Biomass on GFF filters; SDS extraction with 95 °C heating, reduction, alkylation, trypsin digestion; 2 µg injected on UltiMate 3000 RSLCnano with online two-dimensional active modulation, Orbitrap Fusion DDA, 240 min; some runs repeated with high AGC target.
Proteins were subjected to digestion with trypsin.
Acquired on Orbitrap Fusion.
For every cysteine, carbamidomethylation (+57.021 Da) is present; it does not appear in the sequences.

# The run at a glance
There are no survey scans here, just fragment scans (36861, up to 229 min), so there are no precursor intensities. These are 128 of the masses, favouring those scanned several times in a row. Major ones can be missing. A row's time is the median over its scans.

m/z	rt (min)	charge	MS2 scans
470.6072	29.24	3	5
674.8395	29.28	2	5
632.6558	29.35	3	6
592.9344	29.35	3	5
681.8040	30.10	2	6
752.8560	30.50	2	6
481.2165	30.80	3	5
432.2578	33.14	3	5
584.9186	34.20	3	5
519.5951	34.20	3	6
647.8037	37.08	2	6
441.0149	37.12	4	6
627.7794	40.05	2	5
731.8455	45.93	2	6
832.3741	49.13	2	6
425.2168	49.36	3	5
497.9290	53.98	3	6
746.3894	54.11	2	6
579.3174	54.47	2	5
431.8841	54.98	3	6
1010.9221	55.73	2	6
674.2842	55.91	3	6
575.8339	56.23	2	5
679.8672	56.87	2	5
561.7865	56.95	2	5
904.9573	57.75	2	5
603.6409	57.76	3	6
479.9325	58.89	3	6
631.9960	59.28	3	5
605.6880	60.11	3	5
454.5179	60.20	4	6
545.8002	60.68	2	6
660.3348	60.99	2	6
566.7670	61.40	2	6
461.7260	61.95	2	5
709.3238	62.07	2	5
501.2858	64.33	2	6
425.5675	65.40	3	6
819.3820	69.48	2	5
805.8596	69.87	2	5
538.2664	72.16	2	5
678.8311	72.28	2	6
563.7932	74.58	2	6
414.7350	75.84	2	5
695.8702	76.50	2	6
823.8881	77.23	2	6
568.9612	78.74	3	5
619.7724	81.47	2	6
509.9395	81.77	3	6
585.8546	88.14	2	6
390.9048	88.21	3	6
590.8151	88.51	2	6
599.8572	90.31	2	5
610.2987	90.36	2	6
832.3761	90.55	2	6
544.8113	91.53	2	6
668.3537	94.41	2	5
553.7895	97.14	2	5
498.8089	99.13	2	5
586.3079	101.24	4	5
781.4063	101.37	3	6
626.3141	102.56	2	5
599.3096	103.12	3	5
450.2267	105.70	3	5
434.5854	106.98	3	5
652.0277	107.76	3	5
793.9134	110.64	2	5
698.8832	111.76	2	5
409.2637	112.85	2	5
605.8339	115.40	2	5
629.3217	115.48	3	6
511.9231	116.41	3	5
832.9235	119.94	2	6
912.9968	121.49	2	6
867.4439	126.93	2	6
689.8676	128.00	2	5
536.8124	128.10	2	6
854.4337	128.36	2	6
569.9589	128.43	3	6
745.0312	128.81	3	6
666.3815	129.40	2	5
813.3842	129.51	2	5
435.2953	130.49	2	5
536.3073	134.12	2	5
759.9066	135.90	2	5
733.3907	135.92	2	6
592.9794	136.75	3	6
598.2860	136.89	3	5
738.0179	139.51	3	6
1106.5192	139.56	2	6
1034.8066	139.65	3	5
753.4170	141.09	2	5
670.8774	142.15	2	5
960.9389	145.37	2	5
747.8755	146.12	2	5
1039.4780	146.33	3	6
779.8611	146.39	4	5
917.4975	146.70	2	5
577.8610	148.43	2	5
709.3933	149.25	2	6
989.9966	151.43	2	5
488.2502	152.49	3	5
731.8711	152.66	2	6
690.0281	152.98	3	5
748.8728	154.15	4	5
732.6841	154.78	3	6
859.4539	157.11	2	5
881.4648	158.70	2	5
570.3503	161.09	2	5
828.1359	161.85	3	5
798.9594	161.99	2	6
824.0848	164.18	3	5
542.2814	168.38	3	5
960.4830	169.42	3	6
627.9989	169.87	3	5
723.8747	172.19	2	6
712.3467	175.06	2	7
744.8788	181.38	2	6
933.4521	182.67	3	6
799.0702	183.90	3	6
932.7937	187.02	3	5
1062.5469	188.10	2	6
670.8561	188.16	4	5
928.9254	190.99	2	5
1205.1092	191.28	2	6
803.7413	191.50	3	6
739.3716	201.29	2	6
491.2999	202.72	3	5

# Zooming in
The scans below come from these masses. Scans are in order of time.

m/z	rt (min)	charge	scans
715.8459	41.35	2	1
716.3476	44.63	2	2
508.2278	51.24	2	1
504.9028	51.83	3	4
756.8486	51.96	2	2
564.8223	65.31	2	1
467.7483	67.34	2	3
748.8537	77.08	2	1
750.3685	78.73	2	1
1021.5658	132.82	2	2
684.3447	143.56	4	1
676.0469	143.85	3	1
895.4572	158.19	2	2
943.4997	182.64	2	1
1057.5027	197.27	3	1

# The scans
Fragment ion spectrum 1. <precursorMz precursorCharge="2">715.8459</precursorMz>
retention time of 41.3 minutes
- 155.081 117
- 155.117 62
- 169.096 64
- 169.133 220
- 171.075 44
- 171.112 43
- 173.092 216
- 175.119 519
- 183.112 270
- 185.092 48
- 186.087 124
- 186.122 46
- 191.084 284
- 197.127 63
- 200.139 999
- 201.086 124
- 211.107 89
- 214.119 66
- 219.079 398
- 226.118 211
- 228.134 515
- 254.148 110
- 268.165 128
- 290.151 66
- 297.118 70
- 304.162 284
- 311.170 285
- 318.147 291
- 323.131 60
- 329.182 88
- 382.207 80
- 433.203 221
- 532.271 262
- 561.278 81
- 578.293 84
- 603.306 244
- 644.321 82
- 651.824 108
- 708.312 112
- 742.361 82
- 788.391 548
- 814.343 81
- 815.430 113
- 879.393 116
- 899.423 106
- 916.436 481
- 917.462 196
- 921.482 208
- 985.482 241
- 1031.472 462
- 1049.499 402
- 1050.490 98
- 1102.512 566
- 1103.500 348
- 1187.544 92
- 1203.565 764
Identified fragments:
* 175.12 = y1 +R
* 304.16 = y2 +E
* 433.20 = y3 +E
* 532.27 = y4 +V
* 603.31 = y5 +A
* 788.39 = y7 +GQ
* 916.44 = y8 +Q
* 1031.47 = y9 +D
* 1102.51 = y10 +A
* 1203.57 = y11 +T
* 228.13 = b2 +NL
* 329.18 = b3 +T
* 899.42 = b9
* 211.11 = b2-NH3
* 311.17 = b3-H2O
* 382.21 = b4-H2O
* 200.14 = a2
* 155.08 = internal TA-H2O
* 171.11 = internal AV
* 173.09 = internal TA
* 186.09 = internal QG
Proposed sequence: NLTADQGQAVEER
Chance of being right: 99%
Next best: nothing close

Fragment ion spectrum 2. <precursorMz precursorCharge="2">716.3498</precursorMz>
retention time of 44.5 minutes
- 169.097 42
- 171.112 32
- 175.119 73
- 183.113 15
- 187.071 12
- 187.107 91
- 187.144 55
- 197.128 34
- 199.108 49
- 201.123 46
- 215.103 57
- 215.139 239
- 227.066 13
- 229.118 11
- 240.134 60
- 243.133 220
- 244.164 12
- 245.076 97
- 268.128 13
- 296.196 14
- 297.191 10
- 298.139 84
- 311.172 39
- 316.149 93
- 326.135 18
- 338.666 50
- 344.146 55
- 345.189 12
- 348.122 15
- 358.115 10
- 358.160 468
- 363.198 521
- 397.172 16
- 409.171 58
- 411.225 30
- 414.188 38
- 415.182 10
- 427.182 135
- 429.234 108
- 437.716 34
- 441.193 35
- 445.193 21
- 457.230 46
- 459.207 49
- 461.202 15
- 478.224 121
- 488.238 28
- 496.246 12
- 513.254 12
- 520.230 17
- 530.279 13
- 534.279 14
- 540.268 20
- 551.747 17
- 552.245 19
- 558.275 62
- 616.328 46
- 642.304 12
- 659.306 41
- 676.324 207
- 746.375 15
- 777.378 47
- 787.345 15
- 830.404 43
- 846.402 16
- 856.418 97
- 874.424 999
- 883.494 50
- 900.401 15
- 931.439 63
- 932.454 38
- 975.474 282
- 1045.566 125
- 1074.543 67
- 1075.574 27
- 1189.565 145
Identified fragments:
* 175.12 = y1 +R
* 363.20 = y3 +ST
* 478.22 = y4 +D
* 676.32 = y6 +PT
* 338.67 = y6²⁺
* 777.38 = y7 +T
* 874.42 = y8 +P
* 437.72 = y8²⁺
* 975.47 = y9 +T
* 488.24 = y9²⁺
* 1074.54 = y10 +V
* 1189.57 = y11 +D
* 243.13 = b2 +IE
* 358.16 = b3 +D
* 457.23 = b4 +V
* 558.28 = b5 +T
* 345.19 = y3-H2O
* 461.20 = y4-NH3
* 856.42 = y8-H2O
* 540.27 = b5-H2O
* 215.14 = a2
* 429.23 = a4
* 530.28 = a5
* 171.11 = internal TP-CO
* 183.11 = internal VT-H2O
* 187.11 = internal DV-CO
* 199.11 = internal TP
* 201.12 = internal VT
* 215.10 = internal DV
* 227.07 = internal ED-H2O
* 245.08 = internal ED
* 298.14 = internal DVT-H2O
* 316.15 = internal DVT
* 326.14 = internal EDV-H2O
* 344.15 = internal EDV
* 415.18 = internal TPTD
* 445.19 = internal EDVT
Proposed sequence: IEDVTPTPTDSTR
Chance of being right: 75%
Next best: something else (25%)

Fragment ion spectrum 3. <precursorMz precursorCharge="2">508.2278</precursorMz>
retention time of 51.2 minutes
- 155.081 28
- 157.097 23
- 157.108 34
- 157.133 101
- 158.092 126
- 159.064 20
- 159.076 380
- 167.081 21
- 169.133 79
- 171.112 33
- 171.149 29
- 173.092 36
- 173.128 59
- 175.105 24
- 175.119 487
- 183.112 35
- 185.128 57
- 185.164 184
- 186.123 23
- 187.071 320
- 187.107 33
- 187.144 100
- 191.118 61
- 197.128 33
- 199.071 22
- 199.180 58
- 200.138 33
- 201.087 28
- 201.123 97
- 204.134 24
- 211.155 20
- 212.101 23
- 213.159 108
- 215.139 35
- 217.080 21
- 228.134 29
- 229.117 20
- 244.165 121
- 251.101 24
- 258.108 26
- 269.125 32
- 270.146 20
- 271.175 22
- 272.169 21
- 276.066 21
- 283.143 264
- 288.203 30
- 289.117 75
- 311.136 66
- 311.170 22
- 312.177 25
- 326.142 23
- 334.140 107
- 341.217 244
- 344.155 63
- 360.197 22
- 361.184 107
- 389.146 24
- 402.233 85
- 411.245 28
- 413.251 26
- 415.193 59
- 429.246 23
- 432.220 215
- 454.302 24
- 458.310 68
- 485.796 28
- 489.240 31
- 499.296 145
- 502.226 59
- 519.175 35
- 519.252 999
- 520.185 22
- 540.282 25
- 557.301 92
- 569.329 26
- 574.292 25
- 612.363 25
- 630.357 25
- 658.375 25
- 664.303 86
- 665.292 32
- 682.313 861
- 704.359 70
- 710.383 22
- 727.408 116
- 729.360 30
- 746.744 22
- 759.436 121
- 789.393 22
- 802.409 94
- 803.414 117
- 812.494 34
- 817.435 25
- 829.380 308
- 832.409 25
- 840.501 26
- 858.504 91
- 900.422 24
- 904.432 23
Identified fragments:
* 175.12 = y1 +R
* 361.18 = y3 +GE
* 432.22 = y4 +A
* 519.25 = y5 +S
* 682.31 = y6 +Y
* 829.38 = y7 +F
* 415.19 = y7²⁺
* 900.42 = y8 +A
* 187.07 = b2 +DA
* 334.14 = b3 +F
* 157.11 = y1-H2O
* 158.09 = y1-NH3
* 344.16 = y3-NH3
* 502.23 = y5-NH3
* 664.30 = y6-H2O
* 665.29 = y6-NH3
* 159.08 = a2
* 251.10 = internal YS
* 258.11 = internal AGE
* 283.14 = internal FY-CO
* 311.14 = internal FY
Proposed sequence: DAFYSAGER
Chance of being right: 99%
Next best: nothing close

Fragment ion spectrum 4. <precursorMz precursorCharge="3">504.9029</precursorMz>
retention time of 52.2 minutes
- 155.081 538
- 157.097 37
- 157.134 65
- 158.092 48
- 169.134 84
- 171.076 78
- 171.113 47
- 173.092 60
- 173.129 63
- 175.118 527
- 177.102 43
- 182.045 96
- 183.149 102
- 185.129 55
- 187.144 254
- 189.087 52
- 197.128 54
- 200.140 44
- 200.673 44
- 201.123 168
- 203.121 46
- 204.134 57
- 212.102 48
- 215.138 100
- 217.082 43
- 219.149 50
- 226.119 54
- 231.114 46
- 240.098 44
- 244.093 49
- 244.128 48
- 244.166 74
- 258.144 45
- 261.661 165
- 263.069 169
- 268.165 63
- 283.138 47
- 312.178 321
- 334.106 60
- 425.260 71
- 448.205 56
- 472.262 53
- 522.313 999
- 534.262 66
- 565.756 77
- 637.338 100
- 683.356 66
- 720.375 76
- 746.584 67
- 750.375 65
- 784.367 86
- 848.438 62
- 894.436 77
Identified fragments:
* 175.12 = y1 +R
* 312.18 = y2 +H
* 425.26 = y3 +I
* 522.31 = y4 +P
* 261.66 = y4²⁺
* 637.34 = y5 +D
* 784.37 = y6 +M(ox)
* 565.76 = y9²⁺ +M(ox)AQ
* 155.08 = b2 +GP
* 268.17 = b3 +I
* 158.09 = y1-NH3
* 720.38 = y6-CH4SO
* 848.44 = y7-CH4SO
* 448.21 = y7-NH3²⁺
* 263.07 = internal DM(ox)
* 334.11 = internal DM(ox)A
Proposed sequence: GPIDM(ox)AQM(ox)DPIHR
Chance of being right: 99%
Next best: nothing close

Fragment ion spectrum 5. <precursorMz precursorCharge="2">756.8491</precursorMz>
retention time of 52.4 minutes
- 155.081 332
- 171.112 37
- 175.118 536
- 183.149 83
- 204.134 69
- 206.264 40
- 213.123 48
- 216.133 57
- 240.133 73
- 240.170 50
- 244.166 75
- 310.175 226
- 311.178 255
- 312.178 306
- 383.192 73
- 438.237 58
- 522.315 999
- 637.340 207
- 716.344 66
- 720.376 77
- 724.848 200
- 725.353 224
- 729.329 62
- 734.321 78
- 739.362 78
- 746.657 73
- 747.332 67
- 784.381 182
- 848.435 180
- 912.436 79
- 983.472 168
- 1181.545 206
The same neutral mass as scan 4, in a different charge state and at about the same time. The peaks in common include scan 4's b2, y1, y2, y4, y5 and y6.
Identified fragments:
* 175.12 = y1 +R
* 312.18 = y2 +H
* 522.32 = y4 +PI
* 637.34 = y5 +D
* 784.38 = y6 +M(ox)
* 912.44 = y7 +Q
* 983.47 = y8 +A
* 155.08 = b2 +GP
* 383.19 = b4 +ID
* 729.33 = b7 +M(ox)AQ
* 720.38 = y6-CH4SO
* 848.44 = y7-CH4SO
* 240.17 = a3
* 724.85 = p-CH4SO²⁺
* 725.35 = p-CH4SO²⁺ M+1
Proposed sequence: GPIDM(ox)AQM(ox)DPIHR
Chance of being right: 99%
Next best: nothing close

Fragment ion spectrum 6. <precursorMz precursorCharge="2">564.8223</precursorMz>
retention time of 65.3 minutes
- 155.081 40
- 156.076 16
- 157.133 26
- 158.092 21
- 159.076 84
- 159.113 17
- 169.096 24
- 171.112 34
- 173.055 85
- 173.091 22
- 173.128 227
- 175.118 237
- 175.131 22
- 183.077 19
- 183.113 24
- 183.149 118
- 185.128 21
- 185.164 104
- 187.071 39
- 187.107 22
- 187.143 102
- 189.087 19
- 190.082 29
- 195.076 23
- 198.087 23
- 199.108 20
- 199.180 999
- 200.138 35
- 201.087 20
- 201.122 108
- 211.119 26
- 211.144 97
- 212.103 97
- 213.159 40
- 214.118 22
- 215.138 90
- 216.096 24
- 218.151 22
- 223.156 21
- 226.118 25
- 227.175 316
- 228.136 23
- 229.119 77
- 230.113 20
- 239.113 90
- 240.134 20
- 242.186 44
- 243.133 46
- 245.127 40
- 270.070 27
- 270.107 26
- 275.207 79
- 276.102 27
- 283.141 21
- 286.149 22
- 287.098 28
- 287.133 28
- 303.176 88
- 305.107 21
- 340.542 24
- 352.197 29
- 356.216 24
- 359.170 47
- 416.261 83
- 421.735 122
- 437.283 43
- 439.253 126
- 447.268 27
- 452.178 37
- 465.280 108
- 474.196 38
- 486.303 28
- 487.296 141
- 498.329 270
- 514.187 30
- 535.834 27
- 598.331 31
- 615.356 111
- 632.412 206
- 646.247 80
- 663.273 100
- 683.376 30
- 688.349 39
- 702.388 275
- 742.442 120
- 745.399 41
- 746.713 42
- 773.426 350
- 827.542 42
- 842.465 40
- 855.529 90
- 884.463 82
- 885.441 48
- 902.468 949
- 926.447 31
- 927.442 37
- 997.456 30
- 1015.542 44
Identified fragments:
* 175.12 = y1 +R
* 303.18 = y2 +Q
* 416.26 = y3 +L
* 487.30 = y4 +A
* 615.36 = y5 +Q
* 702.39 = y6 +S
* 773.43 = y7 +A
* 902.47 = y8 +E
* 1015.54 = y9 +I
* 227.18 = b2 +LI
* 356.22 = b3 +E
* 158.09 = y1-NH3
* 286.15 = y2-NH3
* 598.33 = y5-NH3
* 884.46 = y8-H2O
* 885.44 = y8-NH3
* 199.18 = a2
* 157.13 = internal AL-CO
* 159.08 = internal AS
* 173.09 = internal EA-CO
* 183.08 = internal EA-H2O
* 185.13 = internal AL
* 198.09 = internal SQ-H2O
* 201.09 = internal EA
* 215.14 = internal IE-CO
* 216.10 = internal SQ
* 243.13 = internal IE
* 287.13 = internal ASQ
Proposed sequence: LIEASQALQR
Chance of being right: 99%
Next best: nothing close

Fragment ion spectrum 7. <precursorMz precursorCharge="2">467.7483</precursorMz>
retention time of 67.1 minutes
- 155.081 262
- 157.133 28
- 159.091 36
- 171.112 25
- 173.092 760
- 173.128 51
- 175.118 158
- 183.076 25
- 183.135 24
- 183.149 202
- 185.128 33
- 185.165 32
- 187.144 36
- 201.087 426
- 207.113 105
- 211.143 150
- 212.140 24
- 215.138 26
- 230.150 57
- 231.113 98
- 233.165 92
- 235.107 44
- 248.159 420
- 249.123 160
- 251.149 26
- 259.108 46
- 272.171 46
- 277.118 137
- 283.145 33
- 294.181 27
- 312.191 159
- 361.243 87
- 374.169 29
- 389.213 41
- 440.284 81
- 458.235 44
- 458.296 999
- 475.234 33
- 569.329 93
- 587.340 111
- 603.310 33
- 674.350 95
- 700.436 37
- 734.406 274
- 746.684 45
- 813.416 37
Identified fragments:
* 248.16 = y2 +TK
* 361.24 = y3 +L
* 458.30 = y4 +P
* 587.34 = y5 +E
* 734.41 = y6 +F
* 201.09 = b2 +AE
* 230.15 = y2-H2O
* 440.28 = y4-H2O
* 569.33 = y5-H2O
* 183.08 = b2-H2O
* 173.09 = a2
* 183.15 = internal PL-CO
* 187.14 = internal LT-CO
* 211.14 = internal PL
* 215.14 = internal LT
* 249.12 = internal EF-CO
* 259.11 = internal EF-H2O
* 277.12 = internal EF
* 294.18 = internal PLT-H2O
* 312.19 = internal PLT
* 374.17 = internal FEP
Proposed sequence: AEFEPLTK
Chance of being right: 99%
Next best: nothing close

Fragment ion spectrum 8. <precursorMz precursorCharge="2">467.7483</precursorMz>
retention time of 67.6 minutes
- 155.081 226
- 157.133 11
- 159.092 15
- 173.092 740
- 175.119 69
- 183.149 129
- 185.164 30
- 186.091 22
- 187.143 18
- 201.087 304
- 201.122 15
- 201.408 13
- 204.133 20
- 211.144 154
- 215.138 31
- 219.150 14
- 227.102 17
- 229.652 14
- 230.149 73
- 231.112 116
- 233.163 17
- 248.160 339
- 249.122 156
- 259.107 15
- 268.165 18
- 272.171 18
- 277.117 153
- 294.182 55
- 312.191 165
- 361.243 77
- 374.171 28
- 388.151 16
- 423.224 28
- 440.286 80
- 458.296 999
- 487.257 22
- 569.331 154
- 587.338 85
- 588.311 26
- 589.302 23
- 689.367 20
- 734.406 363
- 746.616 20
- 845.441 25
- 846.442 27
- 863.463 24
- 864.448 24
Same precursor as scan 7. The peaks in common include that scan's b2, y2, y3, y4, y5 and y6.
Identified fragments:
* 248.16 = y2 +TK
* 361.24 = y3 +L
* 458.30 = y4 +P
* 229.65 = y4²⁺
* 587.34 = y5 +E
* 734.41 = y6 +F
* 201.09 = b2 +AE
* 230.15 = y2-H2O
* 440.29 = y4-H2O
* 569.33 = y5-H2O
* 845.44 = y7-H2O
* 423.22 = y7-H2O²⁺
* 173.09 = a2
* 183.15 = internal PL-CO
* 187.14 = internal LT-CO
* 211.14 = internal PL
* 215.14 = internal LT
* 227.10 = internal EP
* 249.12 = internal EF-CO
* 259.11 = internal EF-H2O
* 277.12 = internal EF
* 294.18 = internal PLT-H2O
* 312.19 = internal PLT
* 374.17 = internal FEP
* 487.26 = internal FEPL
Proposed sequence: AEFEPLTK
Chance of being right: 99%
Next best: nothing close

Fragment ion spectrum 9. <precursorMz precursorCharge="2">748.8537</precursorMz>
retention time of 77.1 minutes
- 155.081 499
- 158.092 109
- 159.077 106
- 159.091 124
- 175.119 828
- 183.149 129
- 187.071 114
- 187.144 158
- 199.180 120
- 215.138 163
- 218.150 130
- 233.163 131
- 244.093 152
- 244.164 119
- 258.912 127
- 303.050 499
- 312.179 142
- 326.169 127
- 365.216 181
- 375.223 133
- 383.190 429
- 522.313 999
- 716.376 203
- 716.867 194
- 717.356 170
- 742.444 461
Identified fragments:
* 175.12 = y1 +R
* 312.18 = y2 +H
* 522.31 = y4 +PI
* 155.08 = b2 +GP
* 383.19 = b4 +ID
* 158.09 = y1-NH3
* 326.17 = internal PID
Proposed sequence: GPIDMAQM(ox)DPIHR
Chance of being right: 45%
Next best: GPIDM(ox)AQMDPIHR (45%)
The peaks do not settle the modification site.

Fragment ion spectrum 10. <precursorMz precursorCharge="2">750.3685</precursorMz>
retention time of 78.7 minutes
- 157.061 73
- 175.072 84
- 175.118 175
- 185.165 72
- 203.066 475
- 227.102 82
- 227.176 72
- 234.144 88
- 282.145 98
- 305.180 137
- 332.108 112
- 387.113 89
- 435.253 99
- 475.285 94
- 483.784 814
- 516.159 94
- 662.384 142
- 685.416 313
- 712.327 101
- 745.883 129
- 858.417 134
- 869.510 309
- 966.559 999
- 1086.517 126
Identified fragments:
* 234.14 = y2 +SK
* 305.18 = y3 +A
* 475.29 = y5 +AV
* 685.42 = y7 +PL
* 869.51 = y9 +PS
* 435.25 = y9²⁺
* 966.56 = y10 +P
* 483.78 = y10²⁺
* 203.07 = b2 +SD
* 387.11 = b4-H2O
* 516.16 = b5-H2O
* 175.07 = a2
* 227.10 = internal EP
* 282.15 = internal PPS
* 332.11 = internal SDE
Proposed sequence: SDSDEPPSPLAVASK
Chance of being right: 99%
Next best: nothing close

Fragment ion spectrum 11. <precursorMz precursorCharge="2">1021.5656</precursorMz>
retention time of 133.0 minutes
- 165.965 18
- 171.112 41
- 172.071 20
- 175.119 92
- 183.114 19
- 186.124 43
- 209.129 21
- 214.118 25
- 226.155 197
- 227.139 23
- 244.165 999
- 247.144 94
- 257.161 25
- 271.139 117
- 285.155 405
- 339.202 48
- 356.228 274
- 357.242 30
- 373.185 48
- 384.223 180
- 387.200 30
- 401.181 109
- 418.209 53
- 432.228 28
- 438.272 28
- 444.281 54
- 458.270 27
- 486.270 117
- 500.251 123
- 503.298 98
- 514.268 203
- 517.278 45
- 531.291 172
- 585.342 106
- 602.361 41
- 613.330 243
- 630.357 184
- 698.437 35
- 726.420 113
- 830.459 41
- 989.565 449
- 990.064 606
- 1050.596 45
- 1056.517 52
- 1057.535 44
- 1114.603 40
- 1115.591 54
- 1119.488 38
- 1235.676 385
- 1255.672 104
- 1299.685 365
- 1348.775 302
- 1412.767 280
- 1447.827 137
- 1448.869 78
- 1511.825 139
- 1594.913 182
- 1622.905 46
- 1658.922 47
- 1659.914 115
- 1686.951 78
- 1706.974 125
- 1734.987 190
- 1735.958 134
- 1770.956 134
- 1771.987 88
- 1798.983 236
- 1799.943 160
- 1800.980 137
Identified fragments:
* 244.17 = y2 +PK
* 444.28 = y4 +SL
* 1114.60 = y10
* 1299.69 = y12 +GQ
* 1412.77 = y13 +I
* 1511.83 = y14 +V
* 1658.92 = y15 +F
* 171.11 = b2 +LG
* 285.16 = b3 +N
* 384.22 = b4 +V
* 531.29 = b5 +F
* 630.36 = b6 +V
* 1255.67 = b12
* 226.16 = y2-H2O
* 227.14 = y2-NH3
* 1235.68 = y12-CH4SO
* 1348.78 = y13-CH4SO
* 1447.83 = y14-CH4SO
* 1594.91 = y15-CH4SO
* 514.27 = b5-NH3
* 613.33 = b6-NH3
* 726.42 = b7-NH3
* 257.16 = a3
* 356.23 = a4
* 503.30 = a5
* 602.36 = a6
* 989.57 = p-CH4SO²⁺
* 172.07 = internal GN
* 186.12 = internal NV-CO
* 214.12 = internal NV
* 247.14 = internal VF
* 271.14 = internal GNV
* 418.21 = internal GNVF
* 990.06 = p-CH4SO²⁺ M+1
Proposed sequence: LGNVFVIGQGNRPM(ox)VSLPK
Chance of being right: 99%
Next best: nothing close

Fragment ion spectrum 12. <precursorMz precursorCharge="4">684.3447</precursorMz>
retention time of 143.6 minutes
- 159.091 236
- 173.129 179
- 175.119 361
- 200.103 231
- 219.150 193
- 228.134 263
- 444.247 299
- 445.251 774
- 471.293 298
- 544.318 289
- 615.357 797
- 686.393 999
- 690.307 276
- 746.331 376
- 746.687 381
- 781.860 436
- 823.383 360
Identified fragments:
* 175.12 = y1 +R
* 445.25 = y5
* 544.32 = y6 +V
* 615.36 = y7 +A
* 686.39 = y8 +A
* 746.33 = b13²⁺
* 781.86 = b14²⁺ +A
* 823.38 = b15-H2O²⁺
* 200.10 = internal AAG
* 159.09 = immonium W
Proposed sequence: AVWSTHCHNDLGLATANSLAAVAAGAR
Chance of being right: 90%
Next best: nothing close

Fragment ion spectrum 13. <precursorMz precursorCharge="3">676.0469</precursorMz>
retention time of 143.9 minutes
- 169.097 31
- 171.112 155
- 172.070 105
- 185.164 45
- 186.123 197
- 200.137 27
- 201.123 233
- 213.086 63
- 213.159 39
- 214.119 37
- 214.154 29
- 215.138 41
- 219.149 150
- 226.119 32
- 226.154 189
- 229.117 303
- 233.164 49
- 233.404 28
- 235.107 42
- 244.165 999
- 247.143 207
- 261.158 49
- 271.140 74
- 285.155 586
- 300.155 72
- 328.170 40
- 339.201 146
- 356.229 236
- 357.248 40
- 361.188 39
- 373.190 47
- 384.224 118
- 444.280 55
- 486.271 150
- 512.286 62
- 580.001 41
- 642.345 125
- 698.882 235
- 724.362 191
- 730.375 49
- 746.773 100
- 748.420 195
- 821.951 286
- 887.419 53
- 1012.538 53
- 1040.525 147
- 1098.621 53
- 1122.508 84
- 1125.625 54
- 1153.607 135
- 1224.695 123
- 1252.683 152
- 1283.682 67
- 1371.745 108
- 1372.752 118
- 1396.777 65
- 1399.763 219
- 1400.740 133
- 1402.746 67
Compared with scan 11, the neutral mass is about 16.00 Da lighter. The peaks in common include that scan's b2, b3, b4, y2 and y4. Moved by the same mass: scan 11's y12 to 1283.68, y13 to 1396.78.
Identified fragments:
* 244.17 = y2 +PK
* 357.25 = y3 +L
* 444.28 = y4 +S
* 1283.68 = y12
* 642.35 = y12²⁺
* 1396.78 = y13 +I
* 698.88 = y13²⁺
* 748.42 = y14²⁺ +V
* 821.95 = y15²⁺ +F
* 171.11 = b2 +LG
* 285.16 = b3 +N
* 384.22 = b4 +V
* 226.15 = y2-H2O
* 512.29 = y9-H2O²⁺
* 356.23 = a4
* 172.07 = internal GN
* 185.16 = internal VI-CO
* 186.12 = internal NV-CO
* 201.12 = internal SL
* 213.16 = internal VI
* 214.12 = internal NV
* 219.15 = internal VF-CO
* 247.14 = internal VF
* 271.14 = internal GNV
* 328.17 = internal GNR
* 361.19 = internal NVF
Proposed sequence: LGNVFVIGQGNRPMVSLPK
Chance of being right: 99%
Next best: nothing close

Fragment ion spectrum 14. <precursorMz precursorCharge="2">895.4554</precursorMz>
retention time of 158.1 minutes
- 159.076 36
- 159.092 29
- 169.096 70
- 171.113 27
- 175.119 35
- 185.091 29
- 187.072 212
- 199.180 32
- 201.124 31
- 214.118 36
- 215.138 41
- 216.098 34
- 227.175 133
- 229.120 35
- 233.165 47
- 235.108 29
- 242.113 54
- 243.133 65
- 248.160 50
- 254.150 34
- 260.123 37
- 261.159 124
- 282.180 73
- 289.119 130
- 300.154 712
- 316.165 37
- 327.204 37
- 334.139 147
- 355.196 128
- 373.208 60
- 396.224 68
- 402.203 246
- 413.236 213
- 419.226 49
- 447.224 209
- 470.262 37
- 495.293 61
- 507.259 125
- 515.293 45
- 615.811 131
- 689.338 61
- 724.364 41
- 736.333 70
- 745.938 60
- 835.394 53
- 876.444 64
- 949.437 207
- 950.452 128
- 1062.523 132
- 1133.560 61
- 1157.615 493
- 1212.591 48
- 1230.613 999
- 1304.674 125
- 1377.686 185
Identified fragments:
* 248.16 = y2 +TK
* 507.26 = y4 +CV
* 736.33 = y6 +ND
* 835.39 = y7 +V
* 949.44 = y8 +N
* 1062.52 = y9 +I
* 1133.56 = y10 +A
* 1230.61 = y11 +P
* 615.81 = y11²⁺
* 1377.69 = y12 +F
* 689.34 = y12²⁺
* 187.07 = b2 +GE
* 300.15 = b3 +L
* 413.24 = b4 +L
* 1212.59 = y11-H2O
* 159.08 = a2
* 169.10 = internal PA
* 199.18 = internal LL-CO
* 201.12 = internal VT
* 214.12 = internal NV
* 215.14 = internal EL-CO
* 227.18 = internal LL
* 233.17 = internal LF-CO
* 243.13 = internal EL
* 261.16 = internal LF
* 282.18 = internal PAI
* 316.17 = internal FPA
* 327.20 = internal INV
* 396.22 = internal PAIN
* 495.29 = internal PAINV
Proposed sequence: GELLFPAINVNDCVTK
Chance of being right: 90%
Next best: nothing close

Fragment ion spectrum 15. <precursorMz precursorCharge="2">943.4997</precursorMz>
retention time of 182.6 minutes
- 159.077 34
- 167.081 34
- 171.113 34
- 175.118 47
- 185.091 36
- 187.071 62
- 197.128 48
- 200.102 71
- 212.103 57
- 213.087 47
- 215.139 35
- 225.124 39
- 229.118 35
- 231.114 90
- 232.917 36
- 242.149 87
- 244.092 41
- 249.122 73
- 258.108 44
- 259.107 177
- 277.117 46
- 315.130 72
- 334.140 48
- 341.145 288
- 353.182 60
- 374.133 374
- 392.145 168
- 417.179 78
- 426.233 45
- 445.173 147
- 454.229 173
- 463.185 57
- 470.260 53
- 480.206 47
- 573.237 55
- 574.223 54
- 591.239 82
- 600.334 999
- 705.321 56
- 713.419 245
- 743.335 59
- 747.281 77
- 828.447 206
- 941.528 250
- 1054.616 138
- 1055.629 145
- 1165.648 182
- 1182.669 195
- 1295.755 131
Identified fragments: no assignments
Proposed sequence: no confident match

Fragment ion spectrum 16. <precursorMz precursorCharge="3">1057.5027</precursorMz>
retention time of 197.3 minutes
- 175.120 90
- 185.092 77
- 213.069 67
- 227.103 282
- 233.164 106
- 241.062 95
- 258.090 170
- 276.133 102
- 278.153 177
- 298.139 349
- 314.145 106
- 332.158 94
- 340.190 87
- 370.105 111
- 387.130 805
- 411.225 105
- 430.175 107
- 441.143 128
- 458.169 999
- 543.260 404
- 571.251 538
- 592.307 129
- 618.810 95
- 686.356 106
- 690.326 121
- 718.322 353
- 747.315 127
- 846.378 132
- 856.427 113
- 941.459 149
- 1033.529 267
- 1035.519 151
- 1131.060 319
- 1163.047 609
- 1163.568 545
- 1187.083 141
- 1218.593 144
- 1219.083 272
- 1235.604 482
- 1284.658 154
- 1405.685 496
Identified fragments:
* 278.15 = y2 +MK
* 592.31 = y5 +NSI
* 856.43 = y7 +TY
* 1235.60 = y10 +HEL
* 1163.05 = y21²⁺
* 258.09 = b2 +CP
* 387.13 = b3 +E
* 458.17 = b4 +A
* 571.25 = b5 +L
* 718.32 = b6 +F
* 846.38 = b7 +Q
* 1218.59 = y10-NH3
* 1131.06 = y21-CH4SO²⁺
* 430.18 = a4
* 543.26 = a5
* 690.33 = a6
* 185.09 = internal PS
* 227.10 = internal PE
* 276.13 = internal FQ
* 298.14 = internal PEA
* 332.16 = internal PSF
* 411.23 = internal PEAL
Proposed sequence: CPEALFQPSFLGM(ox)EAAGIHELTYNSIMK
Chance of being right: 90%
Next best: nothing close

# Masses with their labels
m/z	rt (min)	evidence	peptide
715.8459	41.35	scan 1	NLTADQGQAVEER
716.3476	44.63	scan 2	IEDVTPTPTDSTR (uncertain)
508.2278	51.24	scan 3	DAFYSAGER
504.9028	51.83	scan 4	GPIDM(ox)AQM(ox)DPIHR
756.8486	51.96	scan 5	GPIDM(ox)AQM(ox)DPIHR
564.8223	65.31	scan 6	LIEASQALQR
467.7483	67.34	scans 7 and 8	AEFEPLTK
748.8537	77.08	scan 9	GPIDMAQM(ox)DPIHR (site uncertain)
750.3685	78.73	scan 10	SDSDEPPSPLAVASK
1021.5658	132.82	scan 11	LGNVFVIGQGNRPM(ox)VSLPK
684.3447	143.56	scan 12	AVWSTHCHNDLGLATANSLAAVAAGAR
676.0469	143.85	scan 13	LGNVFVIGQGNRPMVSLPK
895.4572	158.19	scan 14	GELLFPAINVNDCVTK
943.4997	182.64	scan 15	no label
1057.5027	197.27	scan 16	CPEALFQPSFLGM(ox)EAAGIHELTYNSIMK